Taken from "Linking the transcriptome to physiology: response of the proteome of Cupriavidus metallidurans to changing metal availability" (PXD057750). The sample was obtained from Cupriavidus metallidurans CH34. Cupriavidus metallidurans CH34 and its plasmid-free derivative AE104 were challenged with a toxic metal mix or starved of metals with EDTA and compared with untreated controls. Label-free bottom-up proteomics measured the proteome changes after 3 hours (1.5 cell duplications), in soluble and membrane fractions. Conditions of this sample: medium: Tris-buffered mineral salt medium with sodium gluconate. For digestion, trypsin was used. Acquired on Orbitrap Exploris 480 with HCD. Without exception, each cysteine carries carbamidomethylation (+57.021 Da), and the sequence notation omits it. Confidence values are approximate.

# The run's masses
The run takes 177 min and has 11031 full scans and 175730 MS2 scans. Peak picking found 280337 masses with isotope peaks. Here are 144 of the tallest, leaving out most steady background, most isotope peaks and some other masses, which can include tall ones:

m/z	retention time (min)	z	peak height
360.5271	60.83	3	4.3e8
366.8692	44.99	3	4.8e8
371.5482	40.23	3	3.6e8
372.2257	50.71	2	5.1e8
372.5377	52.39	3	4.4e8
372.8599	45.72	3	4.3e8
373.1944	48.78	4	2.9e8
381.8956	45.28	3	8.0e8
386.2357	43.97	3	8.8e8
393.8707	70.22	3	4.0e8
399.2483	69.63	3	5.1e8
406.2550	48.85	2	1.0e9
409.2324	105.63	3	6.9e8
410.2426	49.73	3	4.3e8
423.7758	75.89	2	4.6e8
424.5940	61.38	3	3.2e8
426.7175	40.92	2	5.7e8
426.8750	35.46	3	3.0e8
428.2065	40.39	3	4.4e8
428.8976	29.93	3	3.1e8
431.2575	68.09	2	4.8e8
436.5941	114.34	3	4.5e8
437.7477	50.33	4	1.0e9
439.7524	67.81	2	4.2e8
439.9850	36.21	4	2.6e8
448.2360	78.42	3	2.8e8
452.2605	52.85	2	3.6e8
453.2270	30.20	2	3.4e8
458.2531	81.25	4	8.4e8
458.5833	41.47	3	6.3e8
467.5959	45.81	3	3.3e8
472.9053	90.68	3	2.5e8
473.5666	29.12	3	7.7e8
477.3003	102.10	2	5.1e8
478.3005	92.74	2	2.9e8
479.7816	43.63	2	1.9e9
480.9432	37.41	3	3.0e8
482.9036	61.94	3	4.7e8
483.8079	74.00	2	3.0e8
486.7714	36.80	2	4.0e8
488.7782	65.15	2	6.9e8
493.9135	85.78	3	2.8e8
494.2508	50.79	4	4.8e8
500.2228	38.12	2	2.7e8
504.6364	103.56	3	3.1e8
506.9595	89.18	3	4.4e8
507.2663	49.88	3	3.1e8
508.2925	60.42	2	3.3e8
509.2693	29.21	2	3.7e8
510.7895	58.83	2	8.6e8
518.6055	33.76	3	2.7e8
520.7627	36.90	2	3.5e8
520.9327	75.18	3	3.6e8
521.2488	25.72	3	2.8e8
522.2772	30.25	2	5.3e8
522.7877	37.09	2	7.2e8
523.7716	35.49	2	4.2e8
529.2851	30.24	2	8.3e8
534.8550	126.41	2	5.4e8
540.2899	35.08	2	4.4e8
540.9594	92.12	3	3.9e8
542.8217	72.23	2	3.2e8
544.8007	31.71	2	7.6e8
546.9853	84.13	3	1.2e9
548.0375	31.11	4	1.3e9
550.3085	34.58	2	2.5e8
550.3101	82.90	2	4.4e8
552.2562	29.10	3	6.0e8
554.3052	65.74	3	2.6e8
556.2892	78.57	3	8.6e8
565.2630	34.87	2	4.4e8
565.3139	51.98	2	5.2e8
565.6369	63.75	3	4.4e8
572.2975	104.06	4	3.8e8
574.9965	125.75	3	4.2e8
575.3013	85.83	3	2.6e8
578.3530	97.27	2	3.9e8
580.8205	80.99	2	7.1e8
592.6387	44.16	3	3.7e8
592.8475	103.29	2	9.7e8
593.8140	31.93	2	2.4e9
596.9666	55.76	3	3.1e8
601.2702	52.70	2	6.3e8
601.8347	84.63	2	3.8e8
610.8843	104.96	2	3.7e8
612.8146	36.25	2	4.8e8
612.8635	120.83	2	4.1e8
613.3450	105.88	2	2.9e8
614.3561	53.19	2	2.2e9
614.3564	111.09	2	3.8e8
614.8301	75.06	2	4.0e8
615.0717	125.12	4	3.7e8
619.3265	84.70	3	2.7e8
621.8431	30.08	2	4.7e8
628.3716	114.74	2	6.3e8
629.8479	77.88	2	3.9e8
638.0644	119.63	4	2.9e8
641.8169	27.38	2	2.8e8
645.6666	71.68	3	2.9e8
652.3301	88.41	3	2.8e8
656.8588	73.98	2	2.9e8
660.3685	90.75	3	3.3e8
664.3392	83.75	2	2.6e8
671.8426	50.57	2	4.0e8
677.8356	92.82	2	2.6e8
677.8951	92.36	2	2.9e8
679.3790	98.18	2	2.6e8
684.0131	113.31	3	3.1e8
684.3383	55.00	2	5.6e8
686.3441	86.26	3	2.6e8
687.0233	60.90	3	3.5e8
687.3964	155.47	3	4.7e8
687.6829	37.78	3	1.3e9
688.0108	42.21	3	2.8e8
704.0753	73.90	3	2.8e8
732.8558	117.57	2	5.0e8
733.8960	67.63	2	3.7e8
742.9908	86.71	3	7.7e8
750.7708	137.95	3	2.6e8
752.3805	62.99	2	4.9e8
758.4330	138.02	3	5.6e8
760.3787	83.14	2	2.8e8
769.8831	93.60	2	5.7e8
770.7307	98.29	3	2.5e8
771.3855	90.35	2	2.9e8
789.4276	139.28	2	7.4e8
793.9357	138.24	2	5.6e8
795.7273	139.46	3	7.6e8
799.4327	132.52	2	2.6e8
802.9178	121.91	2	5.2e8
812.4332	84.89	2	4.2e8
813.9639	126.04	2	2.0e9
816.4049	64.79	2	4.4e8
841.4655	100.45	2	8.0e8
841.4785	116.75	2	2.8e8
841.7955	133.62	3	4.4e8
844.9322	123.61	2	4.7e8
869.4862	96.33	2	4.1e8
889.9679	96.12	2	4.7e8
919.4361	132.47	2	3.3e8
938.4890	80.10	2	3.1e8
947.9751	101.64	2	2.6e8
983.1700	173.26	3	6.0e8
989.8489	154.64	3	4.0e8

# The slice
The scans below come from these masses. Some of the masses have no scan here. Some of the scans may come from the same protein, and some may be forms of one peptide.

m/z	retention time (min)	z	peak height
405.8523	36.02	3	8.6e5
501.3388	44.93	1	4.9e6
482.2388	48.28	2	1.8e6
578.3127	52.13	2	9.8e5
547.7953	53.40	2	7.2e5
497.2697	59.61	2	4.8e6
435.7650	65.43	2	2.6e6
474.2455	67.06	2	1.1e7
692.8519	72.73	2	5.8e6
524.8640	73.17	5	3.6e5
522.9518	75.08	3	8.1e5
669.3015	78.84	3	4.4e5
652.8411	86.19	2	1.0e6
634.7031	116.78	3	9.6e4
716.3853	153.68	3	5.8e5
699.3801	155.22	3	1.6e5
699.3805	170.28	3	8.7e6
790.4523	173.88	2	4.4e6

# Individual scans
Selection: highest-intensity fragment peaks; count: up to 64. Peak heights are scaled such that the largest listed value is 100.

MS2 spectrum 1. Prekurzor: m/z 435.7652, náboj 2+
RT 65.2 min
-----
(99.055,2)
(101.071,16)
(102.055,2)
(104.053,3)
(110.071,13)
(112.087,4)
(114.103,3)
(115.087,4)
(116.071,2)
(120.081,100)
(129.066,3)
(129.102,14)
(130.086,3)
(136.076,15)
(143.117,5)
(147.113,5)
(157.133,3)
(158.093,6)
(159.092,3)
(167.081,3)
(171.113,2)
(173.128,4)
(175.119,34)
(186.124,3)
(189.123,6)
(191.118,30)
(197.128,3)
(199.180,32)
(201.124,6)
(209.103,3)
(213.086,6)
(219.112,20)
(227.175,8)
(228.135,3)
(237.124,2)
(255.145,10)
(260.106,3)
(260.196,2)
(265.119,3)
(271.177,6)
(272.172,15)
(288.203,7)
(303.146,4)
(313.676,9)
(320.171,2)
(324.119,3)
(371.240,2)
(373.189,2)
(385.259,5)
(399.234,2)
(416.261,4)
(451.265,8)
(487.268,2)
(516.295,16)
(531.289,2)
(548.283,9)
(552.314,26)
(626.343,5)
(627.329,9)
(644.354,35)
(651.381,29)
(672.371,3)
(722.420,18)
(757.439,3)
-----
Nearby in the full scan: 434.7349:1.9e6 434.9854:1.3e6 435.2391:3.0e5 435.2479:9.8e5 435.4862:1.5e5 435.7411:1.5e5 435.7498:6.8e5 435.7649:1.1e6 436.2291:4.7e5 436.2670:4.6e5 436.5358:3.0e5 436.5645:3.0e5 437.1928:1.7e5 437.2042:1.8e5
Putative IDs: {"LIQMLPR": "99%"}
Annotation: y5 at 644.354, y1 at 175.119, a2 at 199.180, y4 at 516.295, immonium Q at 101.071, y2 at 272.172, y2-17 at 255.145, y5-17 at 627.329, b2 at 227.175, y1-17 at 158.093, y3 at 385.259, immonium R-17 at 112.087, y6 at 757.439, immonium M at 104.053, internal IQM at 373.189
Probably mixed in: FAVTYLR, charge 2, m/z 435.25; its peaks: b2 at 219.112, y2 at 288.203, y3 at 451.265, y4 at 552.314, y5 at 651.381, y6 at 722.420

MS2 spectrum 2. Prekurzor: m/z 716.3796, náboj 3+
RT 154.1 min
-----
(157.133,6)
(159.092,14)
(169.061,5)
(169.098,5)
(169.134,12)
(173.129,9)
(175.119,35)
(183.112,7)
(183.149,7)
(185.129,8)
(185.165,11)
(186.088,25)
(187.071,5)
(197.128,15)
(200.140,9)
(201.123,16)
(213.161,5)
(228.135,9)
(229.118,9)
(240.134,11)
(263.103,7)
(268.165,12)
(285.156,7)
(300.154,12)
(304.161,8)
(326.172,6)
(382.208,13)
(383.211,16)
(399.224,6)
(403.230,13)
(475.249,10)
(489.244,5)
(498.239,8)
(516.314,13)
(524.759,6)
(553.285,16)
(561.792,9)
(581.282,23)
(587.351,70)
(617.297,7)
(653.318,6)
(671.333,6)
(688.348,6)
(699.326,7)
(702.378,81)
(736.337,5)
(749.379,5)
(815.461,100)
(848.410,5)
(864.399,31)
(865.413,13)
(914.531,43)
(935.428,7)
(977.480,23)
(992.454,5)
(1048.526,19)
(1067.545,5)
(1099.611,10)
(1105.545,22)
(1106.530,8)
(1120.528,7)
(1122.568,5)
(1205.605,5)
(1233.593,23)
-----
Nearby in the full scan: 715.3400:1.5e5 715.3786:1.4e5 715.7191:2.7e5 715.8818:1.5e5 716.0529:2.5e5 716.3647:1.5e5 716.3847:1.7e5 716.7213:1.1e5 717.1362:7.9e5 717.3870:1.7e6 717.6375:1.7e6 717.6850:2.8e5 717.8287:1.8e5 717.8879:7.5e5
Putative IDs: {"LSGWHPADLAGQVLDALVER": "99%"}
Annotation: y7 at 815.461, y6 at 702.378, y5 at 587.351, y8 at 914.531, y1 at 175.119, b8 at 864.399, internal GQ at 186.088, b12 at 1233.593, b5 at 581.282, b9 at 977.480, b11 at 1105.545, b10 at 1048.526, b2 at 201.123, a5 at 553.285, immonium W at 159.092, y4 at 516.314, y3 at 403.230, internal ADL at 300.154, internal VL-28 at 185.165, b3-18 at 240.134, y10 at 1099.611, internal QV-28 at 200.140, internal DL at 229.118, internal QV at 228.135, a2 at 173.129, y2 at 304.161, internal LA at 185.129, internal GQV at 285.156, b2-18 at 183.112, b12^2 at 617.297, internal LA-28 at 157.133, internal VLDA at 399.224, b10^2 at 524.759, a12 at 1205.605, internal PA at 169.098, internal VL at 213.161, internal AD at 187.071, b7 at 749.379, b9^2 at 489.244

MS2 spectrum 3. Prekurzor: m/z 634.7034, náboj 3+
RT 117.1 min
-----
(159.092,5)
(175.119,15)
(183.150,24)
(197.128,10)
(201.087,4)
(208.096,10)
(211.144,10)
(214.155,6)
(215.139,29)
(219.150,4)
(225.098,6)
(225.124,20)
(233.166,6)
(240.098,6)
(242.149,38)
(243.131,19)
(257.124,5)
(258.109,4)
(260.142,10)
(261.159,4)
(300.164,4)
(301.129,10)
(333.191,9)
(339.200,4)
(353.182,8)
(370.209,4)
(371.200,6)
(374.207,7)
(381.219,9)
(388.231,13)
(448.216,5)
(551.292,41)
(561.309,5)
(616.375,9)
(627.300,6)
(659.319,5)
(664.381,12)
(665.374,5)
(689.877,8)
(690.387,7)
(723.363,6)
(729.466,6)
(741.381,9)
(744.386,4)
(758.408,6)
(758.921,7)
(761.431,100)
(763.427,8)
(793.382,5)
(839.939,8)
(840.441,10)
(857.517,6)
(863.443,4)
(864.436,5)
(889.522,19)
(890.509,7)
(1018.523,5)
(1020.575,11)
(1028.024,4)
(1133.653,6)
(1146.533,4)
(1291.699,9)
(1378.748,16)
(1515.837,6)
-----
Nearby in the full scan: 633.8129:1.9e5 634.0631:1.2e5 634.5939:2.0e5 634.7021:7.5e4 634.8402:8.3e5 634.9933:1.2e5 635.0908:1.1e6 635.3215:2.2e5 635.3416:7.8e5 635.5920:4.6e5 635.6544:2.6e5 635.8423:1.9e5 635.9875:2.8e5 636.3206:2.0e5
Putative IDs: not identified
Several fragments fit a peptide of similar m/z: LQLQQFVYHSGTLMKPIYAAAR, charge 4, m/z 634.59; its peaks: y1 at 175.119, b2 at 242.149, y4 at 388.231, y5 at 551.292, y6 at 664.381, y7 at 761.431, y8 at 889.522, y10 at 1133.653, y13 at 1378.748

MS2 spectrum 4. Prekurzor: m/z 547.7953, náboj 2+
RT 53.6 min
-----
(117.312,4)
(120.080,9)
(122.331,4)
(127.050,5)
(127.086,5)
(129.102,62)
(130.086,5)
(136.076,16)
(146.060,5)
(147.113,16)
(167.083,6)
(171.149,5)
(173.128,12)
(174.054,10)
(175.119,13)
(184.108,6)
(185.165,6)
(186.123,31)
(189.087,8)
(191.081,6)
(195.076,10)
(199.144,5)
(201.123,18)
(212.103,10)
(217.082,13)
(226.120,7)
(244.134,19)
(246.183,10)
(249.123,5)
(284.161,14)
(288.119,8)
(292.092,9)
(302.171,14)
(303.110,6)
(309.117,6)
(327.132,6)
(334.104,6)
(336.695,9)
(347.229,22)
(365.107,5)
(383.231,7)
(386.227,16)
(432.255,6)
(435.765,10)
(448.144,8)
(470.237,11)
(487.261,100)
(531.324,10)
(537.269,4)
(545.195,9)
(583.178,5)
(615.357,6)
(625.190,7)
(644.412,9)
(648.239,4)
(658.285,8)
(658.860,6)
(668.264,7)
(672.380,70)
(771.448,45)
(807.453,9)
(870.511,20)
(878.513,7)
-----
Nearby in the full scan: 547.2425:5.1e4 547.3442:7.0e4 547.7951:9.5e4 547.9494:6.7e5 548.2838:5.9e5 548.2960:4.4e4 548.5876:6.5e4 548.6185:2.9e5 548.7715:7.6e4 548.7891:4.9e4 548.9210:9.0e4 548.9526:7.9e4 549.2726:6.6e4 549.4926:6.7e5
Putative IDs: {"SEAYIVSAVR": "90%"}
Annotation: immonium Y at 136.076, y1 at 175.119, b2 at 217.082, y5 at 531.324, y6 at 644.412, a2 at 189.087, b3 at 288.119, y8 at 878.513, y4 at 432.255

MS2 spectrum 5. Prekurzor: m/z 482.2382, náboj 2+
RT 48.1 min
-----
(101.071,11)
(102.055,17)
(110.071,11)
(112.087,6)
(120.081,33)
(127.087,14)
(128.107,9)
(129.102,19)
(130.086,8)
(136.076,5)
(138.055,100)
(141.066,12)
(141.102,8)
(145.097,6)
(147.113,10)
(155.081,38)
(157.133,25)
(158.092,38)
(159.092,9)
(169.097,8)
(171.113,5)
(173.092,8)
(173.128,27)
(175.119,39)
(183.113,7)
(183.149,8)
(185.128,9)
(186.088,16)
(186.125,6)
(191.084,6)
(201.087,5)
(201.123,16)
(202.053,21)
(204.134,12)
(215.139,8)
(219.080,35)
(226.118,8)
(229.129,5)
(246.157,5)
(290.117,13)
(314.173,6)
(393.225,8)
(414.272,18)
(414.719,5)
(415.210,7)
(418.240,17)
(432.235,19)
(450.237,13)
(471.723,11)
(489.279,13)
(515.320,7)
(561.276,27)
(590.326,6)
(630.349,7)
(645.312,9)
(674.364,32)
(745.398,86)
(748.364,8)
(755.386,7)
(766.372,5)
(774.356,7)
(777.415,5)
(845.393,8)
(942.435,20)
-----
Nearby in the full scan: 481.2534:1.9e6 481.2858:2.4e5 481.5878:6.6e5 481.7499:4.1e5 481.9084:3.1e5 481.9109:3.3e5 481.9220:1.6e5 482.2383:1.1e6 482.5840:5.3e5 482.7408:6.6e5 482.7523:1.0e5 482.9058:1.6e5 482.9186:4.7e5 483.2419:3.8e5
Putative IDs: {"AM[Oxidation]ALEWAR": "99%"}
Annotation: y6 at 745.398, y1 at 175.119, b2-64 at 155.081, y1-17 at 158.092, b2 at 219.080, y5 at 674.364, y4 at 561.276, y3 at 432.235, immonium E at 102.055, parent-64^2 at 450.237, b3 at 290.117, immonium W at 159.092, b3-64 at 226.118, y3-17 at 415.210, immonium R-17 at 112.087, a2 at 191.084, internal ALE at 314.173, y2 at 246.157, y2-17 at 229.129

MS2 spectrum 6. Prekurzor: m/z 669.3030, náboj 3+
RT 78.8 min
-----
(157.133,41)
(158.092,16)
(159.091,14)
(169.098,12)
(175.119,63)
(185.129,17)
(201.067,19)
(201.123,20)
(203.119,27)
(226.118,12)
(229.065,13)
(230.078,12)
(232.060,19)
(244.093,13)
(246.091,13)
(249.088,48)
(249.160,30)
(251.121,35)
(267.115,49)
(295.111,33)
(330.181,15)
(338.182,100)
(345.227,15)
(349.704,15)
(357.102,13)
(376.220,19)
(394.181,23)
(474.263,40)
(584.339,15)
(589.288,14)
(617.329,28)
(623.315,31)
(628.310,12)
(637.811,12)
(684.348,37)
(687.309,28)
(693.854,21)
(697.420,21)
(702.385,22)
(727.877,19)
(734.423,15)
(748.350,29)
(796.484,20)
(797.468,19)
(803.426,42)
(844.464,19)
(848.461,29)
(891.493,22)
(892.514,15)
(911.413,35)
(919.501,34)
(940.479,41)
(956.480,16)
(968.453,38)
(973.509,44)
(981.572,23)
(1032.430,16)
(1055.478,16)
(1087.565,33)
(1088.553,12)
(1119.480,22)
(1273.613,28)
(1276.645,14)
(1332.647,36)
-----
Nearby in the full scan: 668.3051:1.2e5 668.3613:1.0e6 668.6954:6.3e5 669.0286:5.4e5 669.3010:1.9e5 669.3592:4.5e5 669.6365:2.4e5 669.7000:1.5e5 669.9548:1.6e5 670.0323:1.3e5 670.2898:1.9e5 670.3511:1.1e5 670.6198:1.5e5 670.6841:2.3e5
Putative IDs: {"MNDGSDLGEFHTIDEGIR": "99%"}
Annotation: y1 at 175.119, y7 at 803.426, y8 at 940.479, y4 at 474.263, y9 at 1087.565, y11 at 1273.613, y6 at 702.385, y12^2 at 693.854, y1-17 at 158.092, y3 at 345.227, y5 at 589.288, b2-17 at 229.065, b2 at 246.091, y11-18^2 at 628.310

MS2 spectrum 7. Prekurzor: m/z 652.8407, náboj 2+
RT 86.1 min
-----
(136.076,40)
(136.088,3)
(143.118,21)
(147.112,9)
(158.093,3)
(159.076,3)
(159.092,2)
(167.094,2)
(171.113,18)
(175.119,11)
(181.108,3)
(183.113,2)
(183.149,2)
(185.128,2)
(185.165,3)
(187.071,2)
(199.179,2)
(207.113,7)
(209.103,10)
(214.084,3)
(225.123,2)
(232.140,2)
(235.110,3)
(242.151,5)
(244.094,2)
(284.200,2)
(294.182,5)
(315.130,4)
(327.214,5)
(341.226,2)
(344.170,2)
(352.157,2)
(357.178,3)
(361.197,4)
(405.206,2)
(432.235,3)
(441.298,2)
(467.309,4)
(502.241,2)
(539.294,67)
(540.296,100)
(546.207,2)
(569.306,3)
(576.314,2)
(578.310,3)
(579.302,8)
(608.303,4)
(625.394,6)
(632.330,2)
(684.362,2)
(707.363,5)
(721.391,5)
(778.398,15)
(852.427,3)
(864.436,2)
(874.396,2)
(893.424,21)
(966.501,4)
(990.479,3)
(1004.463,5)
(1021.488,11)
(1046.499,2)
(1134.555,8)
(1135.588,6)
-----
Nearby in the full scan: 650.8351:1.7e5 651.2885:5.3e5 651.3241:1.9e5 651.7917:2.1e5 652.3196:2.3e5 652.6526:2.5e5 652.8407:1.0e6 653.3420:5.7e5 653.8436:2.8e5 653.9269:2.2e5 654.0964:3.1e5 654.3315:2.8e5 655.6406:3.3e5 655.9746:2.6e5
Putative IDs: {"AVLQDAQFAWR": "99%"}
Annotation: a2 at 143.118, y7 at 893.424, b2 at 171.113, y6 at 778.398, y1 at 175.119, y8 at 1021.488, y4 at 579.302, y9 at 1134.555, y5 at 707.363, y8-17 at 1004.463, y2 at 361.197, internal QDA at 315.130, y3 at 432.235, y1-17 at 158.093, internal LQD at 357.178, immonium W at 159.092, y8-18^2 at 502.241, y2-17 at 344.170, b3 at 284.200

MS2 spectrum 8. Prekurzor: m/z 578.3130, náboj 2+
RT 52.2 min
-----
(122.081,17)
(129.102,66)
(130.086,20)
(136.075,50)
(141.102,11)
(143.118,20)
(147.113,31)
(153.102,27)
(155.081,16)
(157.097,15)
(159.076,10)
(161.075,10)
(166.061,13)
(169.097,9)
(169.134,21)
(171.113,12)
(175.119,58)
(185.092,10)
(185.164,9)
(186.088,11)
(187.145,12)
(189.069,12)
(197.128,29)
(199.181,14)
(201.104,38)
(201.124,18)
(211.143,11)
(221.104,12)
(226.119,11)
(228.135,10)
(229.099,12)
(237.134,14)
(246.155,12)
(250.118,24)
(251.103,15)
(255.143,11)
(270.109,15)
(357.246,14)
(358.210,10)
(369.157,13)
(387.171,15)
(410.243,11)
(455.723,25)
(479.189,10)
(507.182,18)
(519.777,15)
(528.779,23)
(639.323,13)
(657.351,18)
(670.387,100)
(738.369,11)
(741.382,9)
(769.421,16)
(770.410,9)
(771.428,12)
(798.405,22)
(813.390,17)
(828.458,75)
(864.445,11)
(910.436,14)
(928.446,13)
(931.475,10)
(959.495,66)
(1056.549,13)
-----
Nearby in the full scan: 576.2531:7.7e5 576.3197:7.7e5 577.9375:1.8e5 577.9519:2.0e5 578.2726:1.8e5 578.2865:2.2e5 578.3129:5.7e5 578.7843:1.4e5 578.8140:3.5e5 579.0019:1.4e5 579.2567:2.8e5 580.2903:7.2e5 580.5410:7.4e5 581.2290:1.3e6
Putative IDs: {"VPMGTPSTLPR": "99%"}
Annotation: y6 at 670.387, y8 at 828.458, y9 at 959.495, y1 at 175.119, b2 at 197.128, y10^2 at 528.779, a2 at 169.134, y10-18^2 at 519.777, internal PMGT at 387.171, y10 at 1056.549, y7 at 771.428, y2-17 at 255.143

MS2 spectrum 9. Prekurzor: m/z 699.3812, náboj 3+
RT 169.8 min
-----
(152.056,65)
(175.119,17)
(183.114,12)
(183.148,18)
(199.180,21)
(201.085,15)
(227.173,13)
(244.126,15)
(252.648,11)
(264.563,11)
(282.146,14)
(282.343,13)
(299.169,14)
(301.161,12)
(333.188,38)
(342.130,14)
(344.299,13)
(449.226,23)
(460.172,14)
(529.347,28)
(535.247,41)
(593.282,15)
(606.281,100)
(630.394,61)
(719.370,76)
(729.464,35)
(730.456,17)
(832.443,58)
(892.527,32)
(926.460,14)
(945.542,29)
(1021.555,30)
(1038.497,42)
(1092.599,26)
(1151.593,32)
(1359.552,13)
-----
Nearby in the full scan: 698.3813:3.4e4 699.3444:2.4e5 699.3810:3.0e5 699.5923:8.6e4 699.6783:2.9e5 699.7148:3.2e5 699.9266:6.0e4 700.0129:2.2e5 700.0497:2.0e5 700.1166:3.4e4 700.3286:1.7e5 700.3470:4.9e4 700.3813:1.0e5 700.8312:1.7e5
Putative IDs: {"LGQPEDLDGLLLLLASDASR": "90%"}
Annotation: y6 at 606.281, y7 at 719.370, y8 at 832.443, b10 at 1038.497, y5 at 535.247, y3 at 333.188, b11 at 1151.593, y9 at 945.542, y1 at 175.119, b3-17 at 282.146, b3 at 299.169, internal PED at 342.130
Probably mixed in: LDDAGMAAQMAEYVTAAVLR, charge 3, m/z 699.34; its peaks: y5 at 529.347, y6 at 630.394, y7 at 729.464, y8 at 892.527, y10 at 1092.599

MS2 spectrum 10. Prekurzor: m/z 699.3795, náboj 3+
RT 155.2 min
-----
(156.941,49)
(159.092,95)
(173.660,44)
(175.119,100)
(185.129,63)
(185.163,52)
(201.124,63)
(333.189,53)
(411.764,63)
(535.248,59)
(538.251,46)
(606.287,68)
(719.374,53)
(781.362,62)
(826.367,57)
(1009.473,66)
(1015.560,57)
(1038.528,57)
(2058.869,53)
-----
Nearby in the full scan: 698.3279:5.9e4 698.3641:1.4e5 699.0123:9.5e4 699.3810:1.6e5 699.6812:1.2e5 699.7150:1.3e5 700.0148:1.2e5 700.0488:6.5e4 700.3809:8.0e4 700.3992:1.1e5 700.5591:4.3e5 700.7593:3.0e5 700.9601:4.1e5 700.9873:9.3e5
Same precursor as scan 9, but 15 min earlier. The peaks in common include that scan's y1, y3, y5, y6 and y7.
Putative IDs: {"LGQPEDLDGLLLLLASDASR": "90%"}
Annotation: y1 at 175.119, y6 at 606.287, y5 at 535.248, b10 at 1038.528, y7 at 719.374, y3 at 333.189

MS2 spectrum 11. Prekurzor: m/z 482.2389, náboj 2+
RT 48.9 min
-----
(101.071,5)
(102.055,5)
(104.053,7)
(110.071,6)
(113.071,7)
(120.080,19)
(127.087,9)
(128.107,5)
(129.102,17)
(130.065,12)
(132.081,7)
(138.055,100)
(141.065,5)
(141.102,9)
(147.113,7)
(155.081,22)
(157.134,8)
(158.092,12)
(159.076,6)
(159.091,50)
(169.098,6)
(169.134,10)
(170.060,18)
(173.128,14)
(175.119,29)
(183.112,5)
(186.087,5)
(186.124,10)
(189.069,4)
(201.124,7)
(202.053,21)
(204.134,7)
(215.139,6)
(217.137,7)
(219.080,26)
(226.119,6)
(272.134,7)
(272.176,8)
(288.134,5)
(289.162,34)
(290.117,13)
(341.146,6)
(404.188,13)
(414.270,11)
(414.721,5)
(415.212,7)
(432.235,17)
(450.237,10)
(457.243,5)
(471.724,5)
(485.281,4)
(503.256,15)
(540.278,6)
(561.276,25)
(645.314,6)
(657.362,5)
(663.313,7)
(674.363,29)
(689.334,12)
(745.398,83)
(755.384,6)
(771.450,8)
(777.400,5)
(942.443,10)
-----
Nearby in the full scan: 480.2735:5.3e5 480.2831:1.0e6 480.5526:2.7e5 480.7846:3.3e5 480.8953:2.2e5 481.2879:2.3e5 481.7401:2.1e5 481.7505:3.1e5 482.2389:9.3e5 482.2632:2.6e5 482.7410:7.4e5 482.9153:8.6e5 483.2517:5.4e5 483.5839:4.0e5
The same precursor as scan 5. The peaks in common include that scan's b2, b3, y1, y3, y4, y5 and y6.
Putative IDs: {"AM[Oxidation]ALEWAR": "99%"}
Annotation: y6 at 745.398, immonium W at 159.091, y1 at 175.119, y5 at 674.363, b2 at 219.080, y4 at 561.276, b2-64 at 155.081, y3 at 432.235, b3 at 290.117, y1-17 at 158.092, parent-64^2 at 450.237, y4-18^2 at 272.134, y3-17 at 415.212, immonium M at 104.053, b3-64 at 226.119, immonium E at 102.055

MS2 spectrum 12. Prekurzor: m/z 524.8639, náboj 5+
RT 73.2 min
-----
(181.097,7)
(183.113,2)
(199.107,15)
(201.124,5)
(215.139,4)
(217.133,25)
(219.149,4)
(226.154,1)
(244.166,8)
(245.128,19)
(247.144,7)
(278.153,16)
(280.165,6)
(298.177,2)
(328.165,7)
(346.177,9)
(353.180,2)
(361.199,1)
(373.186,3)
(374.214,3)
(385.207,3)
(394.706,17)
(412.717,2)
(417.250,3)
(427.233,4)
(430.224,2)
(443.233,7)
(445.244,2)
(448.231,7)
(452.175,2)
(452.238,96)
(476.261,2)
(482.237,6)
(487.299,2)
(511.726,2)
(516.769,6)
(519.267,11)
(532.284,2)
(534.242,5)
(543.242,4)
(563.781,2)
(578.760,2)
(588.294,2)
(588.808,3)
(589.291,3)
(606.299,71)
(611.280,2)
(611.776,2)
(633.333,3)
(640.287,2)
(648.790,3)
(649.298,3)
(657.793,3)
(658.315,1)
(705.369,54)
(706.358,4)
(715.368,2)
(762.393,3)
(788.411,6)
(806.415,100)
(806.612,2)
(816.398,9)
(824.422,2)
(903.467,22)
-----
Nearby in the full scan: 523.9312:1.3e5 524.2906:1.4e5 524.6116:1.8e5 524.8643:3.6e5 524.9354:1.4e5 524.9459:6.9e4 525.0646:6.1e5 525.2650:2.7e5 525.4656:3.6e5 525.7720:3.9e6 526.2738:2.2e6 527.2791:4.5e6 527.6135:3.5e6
Putative IDs: {"ELFSHHGYNATGIQQITDHAGVPK": "55%"}
Annotation: y8-18 at 806.415, y7-18 at 705.369, y2 at 244.166, b9-18^2 at 534.242, a2 at 215.139, y7-17 at 706.358, b9^2 at 543.242, b12-18^2 13C at 649.298, b12-18^2 at 648.790, b12^2 at 657.793, y11-17^2 at 588.808, y8^2 at 412.717, y8 at 824.422, b10^2 at 578.760, y20^3 at 715.368, y2-18 at 226.154

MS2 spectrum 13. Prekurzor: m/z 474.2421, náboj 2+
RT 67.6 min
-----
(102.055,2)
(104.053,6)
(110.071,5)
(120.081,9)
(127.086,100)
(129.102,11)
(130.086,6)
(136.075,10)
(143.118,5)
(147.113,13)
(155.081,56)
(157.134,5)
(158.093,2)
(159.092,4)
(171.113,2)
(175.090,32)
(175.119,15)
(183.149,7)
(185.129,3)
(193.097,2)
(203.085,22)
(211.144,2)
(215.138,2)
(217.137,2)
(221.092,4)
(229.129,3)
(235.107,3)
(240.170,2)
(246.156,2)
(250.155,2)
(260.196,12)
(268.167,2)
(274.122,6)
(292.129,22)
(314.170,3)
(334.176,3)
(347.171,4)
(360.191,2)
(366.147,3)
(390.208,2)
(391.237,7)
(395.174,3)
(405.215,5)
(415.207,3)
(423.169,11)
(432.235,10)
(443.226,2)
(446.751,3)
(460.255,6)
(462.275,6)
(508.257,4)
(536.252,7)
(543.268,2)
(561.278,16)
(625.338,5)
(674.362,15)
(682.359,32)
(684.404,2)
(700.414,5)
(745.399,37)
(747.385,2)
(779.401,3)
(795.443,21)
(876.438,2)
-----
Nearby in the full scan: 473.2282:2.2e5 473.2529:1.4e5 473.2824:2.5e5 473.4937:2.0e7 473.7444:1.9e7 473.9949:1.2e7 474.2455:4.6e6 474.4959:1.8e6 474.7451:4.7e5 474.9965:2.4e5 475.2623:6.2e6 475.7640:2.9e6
Compared with scan 5, this peptide measures about 15.99 Da lighter. Recurring here: scan 5's y1, y2, y3, y4, y5 and y6. Moved by the same mass: scan 5's b2 to 203.085, b3 to 274.122.
Putative IDs: {"AMALEWAR": "99%"}
Annotation: y6 at 745.399, a2 at 175.090, b2 at 203.085, y4 at 561.278, y5 at 674.362, y1 at 175.119, y3 at 432.235, immonium M at 104.053, b3 at 274.122, immonium W at 159.092, y2-17 at 229.129, internal ALE at 314.170, y3-17 at 415.207, y1-17 at 158.093, y2 at 246.156, immonium E at 102.055, y7 at 876.438, y4-18 at 543.268

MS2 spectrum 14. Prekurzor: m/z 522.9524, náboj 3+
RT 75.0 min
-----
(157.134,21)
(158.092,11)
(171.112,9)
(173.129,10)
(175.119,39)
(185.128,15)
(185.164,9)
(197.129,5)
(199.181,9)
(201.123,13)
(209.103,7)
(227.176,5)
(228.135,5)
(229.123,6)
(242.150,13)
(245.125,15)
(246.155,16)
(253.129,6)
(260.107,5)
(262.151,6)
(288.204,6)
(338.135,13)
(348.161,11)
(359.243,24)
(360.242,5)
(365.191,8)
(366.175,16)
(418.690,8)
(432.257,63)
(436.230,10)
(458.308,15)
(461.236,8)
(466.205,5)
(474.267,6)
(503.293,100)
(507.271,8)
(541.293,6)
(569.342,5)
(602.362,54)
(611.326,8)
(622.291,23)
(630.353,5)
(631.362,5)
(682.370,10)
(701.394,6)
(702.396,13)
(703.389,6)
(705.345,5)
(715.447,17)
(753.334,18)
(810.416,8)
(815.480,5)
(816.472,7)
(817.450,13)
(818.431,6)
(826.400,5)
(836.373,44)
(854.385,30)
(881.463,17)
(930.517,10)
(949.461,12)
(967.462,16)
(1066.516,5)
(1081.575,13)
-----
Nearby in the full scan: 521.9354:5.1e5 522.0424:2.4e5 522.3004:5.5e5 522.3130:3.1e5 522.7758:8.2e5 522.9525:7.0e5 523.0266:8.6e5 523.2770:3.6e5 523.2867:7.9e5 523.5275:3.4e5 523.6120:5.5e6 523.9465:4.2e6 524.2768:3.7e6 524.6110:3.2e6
Putative IDs: {"LAGMISLAQAHGEIR": "99%"}
Annotation: y1 at 175.119, a2 at 157.134, y8 at 881.463, b2 at 185.128, b3 at 242.150, y10 at 1081.575, y1-17 at 158.092, y6 at 682.370, y7 at 810.416, y5 at 611.326, y4-17^2 at 229.123, y4 at 474.267, y2 at 288.204, y10^2 at 541.293
Probably mixed in: GVAHAADMTLVAGLSR, charge 3, m/z 523.61; its peaks: b3 at 228.135, y2 at 262.151, b4 at 365.191, y4 at 432.257, b5 at 436.230, y5 at 503.293, b6 at 507.271, y6 at 602.362, b7 at 622.291, y7 at 715.447, b8 at 753.334, b9 at 854.385, b10 at 967.462

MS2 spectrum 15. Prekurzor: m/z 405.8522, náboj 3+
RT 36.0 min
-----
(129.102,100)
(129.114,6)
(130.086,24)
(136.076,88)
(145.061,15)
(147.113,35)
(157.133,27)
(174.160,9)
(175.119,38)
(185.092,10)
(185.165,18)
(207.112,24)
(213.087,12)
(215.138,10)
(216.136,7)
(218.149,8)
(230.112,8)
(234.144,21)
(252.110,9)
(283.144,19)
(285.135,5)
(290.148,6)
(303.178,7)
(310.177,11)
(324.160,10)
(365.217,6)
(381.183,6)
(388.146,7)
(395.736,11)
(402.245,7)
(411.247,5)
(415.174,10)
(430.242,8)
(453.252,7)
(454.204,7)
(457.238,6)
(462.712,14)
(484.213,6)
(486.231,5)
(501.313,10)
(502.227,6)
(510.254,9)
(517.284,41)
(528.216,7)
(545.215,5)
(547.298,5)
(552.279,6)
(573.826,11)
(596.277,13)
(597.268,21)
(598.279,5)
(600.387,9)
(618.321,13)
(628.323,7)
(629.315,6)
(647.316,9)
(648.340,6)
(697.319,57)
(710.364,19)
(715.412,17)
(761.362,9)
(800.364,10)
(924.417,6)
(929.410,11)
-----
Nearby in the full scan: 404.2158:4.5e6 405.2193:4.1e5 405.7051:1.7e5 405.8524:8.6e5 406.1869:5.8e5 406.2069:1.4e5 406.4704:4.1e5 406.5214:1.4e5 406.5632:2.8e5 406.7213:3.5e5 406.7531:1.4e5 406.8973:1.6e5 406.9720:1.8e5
Putative IDs: {"GSFYNHFESK": "99%"}
Annotation: y1-18 at 129.102, immonium Y at 136.076, y1 at 147.113, y1-17 at 130.086, y2 at 234.144, b2 at 145.061, y7^2 at 462.712, internal YNH at 415.174, y5^2 at 324.160, y6 at 761.362, y4 at 510.254, y5 at 647.316, internal NHFE at 528.216, y7-17^2 at 454.204, y2-18 at 216.136, y6^2 at 381.183, y7 at 924.417

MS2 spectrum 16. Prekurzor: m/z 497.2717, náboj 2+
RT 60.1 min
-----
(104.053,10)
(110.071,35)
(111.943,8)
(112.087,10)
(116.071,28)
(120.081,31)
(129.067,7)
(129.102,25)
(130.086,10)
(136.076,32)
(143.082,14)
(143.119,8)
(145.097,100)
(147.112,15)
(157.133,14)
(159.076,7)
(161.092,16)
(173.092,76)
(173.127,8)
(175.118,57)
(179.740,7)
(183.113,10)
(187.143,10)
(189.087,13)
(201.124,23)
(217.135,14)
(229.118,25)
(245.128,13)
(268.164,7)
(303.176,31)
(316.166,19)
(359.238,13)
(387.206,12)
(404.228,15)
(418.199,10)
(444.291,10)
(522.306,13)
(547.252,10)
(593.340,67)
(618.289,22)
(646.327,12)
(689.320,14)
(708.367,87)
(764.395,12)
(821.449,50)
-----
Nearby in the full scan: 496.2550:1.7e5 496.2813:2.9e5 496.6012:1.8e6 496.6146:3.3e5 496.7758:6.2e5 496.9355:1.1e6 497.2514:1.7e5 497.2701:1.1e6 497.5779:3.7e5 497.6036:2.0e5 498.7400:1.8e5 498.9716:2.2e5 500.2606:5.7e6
Putative IDs: {"TALDAYALR": "99%"}
Annotation: a2 at 145.097, y6 at 708.367, b2 at 173.092, y5 at 593.340, y1 at 175.118, y7 at 821.449, immonium Y at 136.076, internal LD at 229.118, internal LD-28 at 201.124, y4 at 522.306, y3 at 359.238, immonium R-17 at 112.087, b3-18 at 268.164

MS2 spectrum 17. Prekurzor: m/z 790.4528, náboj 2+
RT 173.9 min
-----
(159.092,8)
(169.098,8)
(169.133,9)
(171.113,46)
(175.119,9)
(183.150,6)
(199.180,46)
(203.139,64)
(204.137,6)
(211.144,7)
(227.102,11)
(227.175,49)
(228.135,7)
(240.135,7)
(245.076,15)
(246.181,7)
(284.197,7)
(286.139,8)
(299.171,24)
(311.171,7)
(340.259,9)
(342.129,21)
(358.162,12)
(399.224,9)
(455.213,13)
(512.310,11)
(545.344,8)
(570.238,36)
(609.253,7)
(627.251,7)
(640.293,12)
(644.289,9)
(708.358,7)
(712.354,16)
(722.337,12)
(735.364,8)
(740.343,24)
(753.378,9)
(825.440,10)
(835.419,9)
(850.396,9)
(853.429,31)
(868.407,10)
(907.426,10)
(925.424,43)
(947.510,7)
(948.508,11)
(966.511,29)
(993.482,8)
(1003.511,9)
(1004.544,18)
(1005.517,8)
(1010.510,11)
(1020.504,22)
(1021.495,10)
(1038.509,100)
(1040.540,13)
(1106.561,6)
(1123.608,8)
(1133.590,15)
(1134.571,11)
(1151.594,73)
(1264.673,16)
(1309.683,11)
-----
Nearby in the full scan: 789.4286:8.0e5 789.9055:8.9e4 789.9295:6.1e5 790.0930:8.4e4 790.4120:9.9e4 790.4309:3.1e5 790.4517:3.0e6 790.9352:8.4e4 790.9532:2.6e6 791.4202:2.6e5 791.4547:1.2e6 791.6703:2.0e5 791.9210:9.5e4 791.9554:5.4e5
Relative to scan 9, the neutral mass is about 516.23 Da lighter. The peaks in common include that scan's b3, b10 and b11. Shifted by that mass: scan 9's y7 to 203.139 (y2 here).
Putative IDs: {"LGQPEDLDGLLLLLA": "99%"}
Annotation: b10 at 1038.509, b11 at 1151.594, y2 at 203.139, internal LL at 227.175, b2 at 171.113, internal LL-28 at 199.180, b9 at 925.424, internal PEDLD at 570.238, b3 at 299.171, b10-18 at 1020.504, internal PED at 342.129, b12 at 1264.673, internal ED at 245.076, b11-18 at 1133.590, internal PEDL at 455.213, b6 at 640.293, internal EDL at 358.162, a10 at 1010.510, internal PE at 227.102, b11-17 at 1134.571, b8 at 868.407, internal LDGL at 399.224, b7 at 753.378, b8-18 at 850.396, internal LLL at 340.259, b7-18 at 735.364, internal LDG at 286.139, internal GLL at 284.197

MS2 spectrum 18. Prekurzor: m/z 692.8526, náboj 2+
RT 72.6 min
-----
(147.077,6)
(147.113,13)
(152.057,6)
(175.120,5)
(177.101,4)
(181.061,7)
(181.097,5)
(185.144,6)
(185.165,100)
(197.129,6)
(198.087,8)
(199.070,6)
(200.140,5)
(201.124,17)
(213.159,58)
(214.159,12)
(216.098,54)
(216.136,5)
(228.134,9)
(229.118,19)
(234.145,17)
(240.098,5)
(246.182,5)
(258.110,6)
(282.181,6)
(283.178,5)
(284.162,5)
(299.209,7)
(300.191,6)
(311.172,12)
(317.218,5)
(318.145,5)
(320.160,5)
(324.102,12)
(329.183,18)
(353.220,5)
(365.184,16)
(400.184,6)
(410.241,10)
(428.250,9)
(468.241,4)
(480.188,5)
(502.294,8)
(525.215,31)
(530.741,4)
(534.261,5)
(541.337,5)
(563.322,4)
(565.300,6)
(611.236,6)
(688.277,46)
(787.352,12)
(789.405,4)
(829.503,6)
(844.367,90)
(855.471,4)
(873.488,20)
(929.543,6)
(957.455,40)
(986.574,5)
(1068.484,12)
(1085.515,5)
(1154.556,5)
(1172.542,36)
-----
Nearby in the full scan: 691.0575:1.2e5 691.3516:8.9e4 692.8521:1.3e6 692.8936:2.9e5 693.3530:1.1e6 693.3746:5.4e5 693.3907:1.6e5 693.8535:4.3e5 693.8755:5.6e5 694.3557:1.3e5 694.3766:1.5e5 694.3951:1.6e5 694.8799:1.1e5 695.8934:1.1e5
Putative IDs: {"VLSQIGVYCMSK": "99%"}
Annotation: a2 at 185.165, y7 at 844.367, b2 at 213.159, internal SQ at 216.098, y5 at 688.277, y8 at 957.455, y10 at 1172.542, y4 at 525.215, internal LSQ at 329.183, y2 at 234.145, internal LS at 201.124, y3 at 365.184, y1 at 147.113, internal YC at 324.102, y9-17 at 1068.484, internal LSQ-18 at 311.172, y6 at 787.352, b4-18 at 410.241, b4 at 428.250, internal SQ-18 at 198.087, b3-18 at 282.181, b3 at 300.191, internal GVYC at 480.188, b5 at 541.337, internal GVY at 320.160, y9 at 1085.515, y2-18 at 216.136

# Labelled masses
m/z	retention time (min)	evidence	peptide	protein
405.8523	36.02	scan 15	GSFYNHFESK	Transcriptional regulator, TetR familiy (Q1LFV7)
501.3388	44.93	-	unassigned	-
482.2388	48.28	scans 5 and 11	AM[Oxidation]ALEWAR	Short-chain dehydrogenase/reductase SDR (Q1LP93)
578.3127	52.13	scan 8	VPMGTPSTLPR	Acetyl-CoA acetyltransferase (Q1LC35)
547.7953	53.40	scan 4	SEAYIVSAVR	Acetyl-CoA acetyltransferase (Q1LC35)
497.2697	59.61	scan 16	TALDAYALR	Acetyl-CoA acetyltransferase (Q1LC35)
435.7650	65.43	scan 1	LIQMLPR	Short-chain dehydrogenase/reductase SDR (Q1LP93)
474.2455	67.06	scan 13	AMALEWAR	Short-chain dehydrogenase/reductase SDR (Q1LP93)
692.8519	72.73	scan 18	VLSQIGVYCMSK	Short-chain dehydrogenase/reductase SDR (Q1LP93)
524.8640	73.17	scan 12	ELFSHHGYNATGIQQITDHAGVPK (uncertain)	Transcriptional regulator, TetR familiy (Q1LFV7), if the peptide is right
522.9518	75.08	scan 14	LAGMISLAQAHGEIR	Transcriptional regulator, TetR familiy (Q1LFV7)
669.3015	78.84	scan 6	MNDGSDLGEFHTIDEGIR	Acetyl-CoA acetyltransferase (Q1LC35)
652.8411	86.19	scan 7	AVLQDAQFAWR	Transcriptional regulator, TetR familiy (Q1LFV7)
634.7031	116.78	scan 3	unassigned	-
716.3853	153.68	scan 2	LSGWHPADLAGQVLDALVER	Acetyl-CoA acetyltransferase (Q1LC35)
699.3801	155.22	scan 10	LGQPEDLDGLLLLLASDASR	Short-chain dehydrogenase/reductase SDR (Q1LP93)
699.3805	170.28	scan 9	LGQPEDLDGLLLLLASDASR	Short-chain dehydrogenase/reductase SDR (Q1LP93)
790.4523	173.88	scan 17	LGQPEDLDGLLLLLA	Short-chain dehydrogenase/reductase SDR (Q1LP93)

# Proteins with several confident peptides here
- Scans 1, 5, 9, 10, 11, 13, 17 and 18: 5 peptides of Short-chain dehydrogenase/reductase SDR (Rmet_1147, Q1LP93). These scans cover residues 162-173, 182-189, 219-225 and 228-247 of its 261 residues.
- Scans 2, 4, 6, 8 and 16: 5 peptides of Acetyl-CoA acetyltransferase (Rmet_5432, Q1LC35). These scans cover residues 2-11, 21-40, 122-132, 171-179 and 204-221 of its 392 residues.
- Scans 7, 14 and 15: 3 peptides of Transcriptional regulator, TetR familiy (Rmet_4102, Q1LFV7). These scans cover residues 44-53, 125-135 and 138-152 of its 211 residues. Scan 12 may belong here too.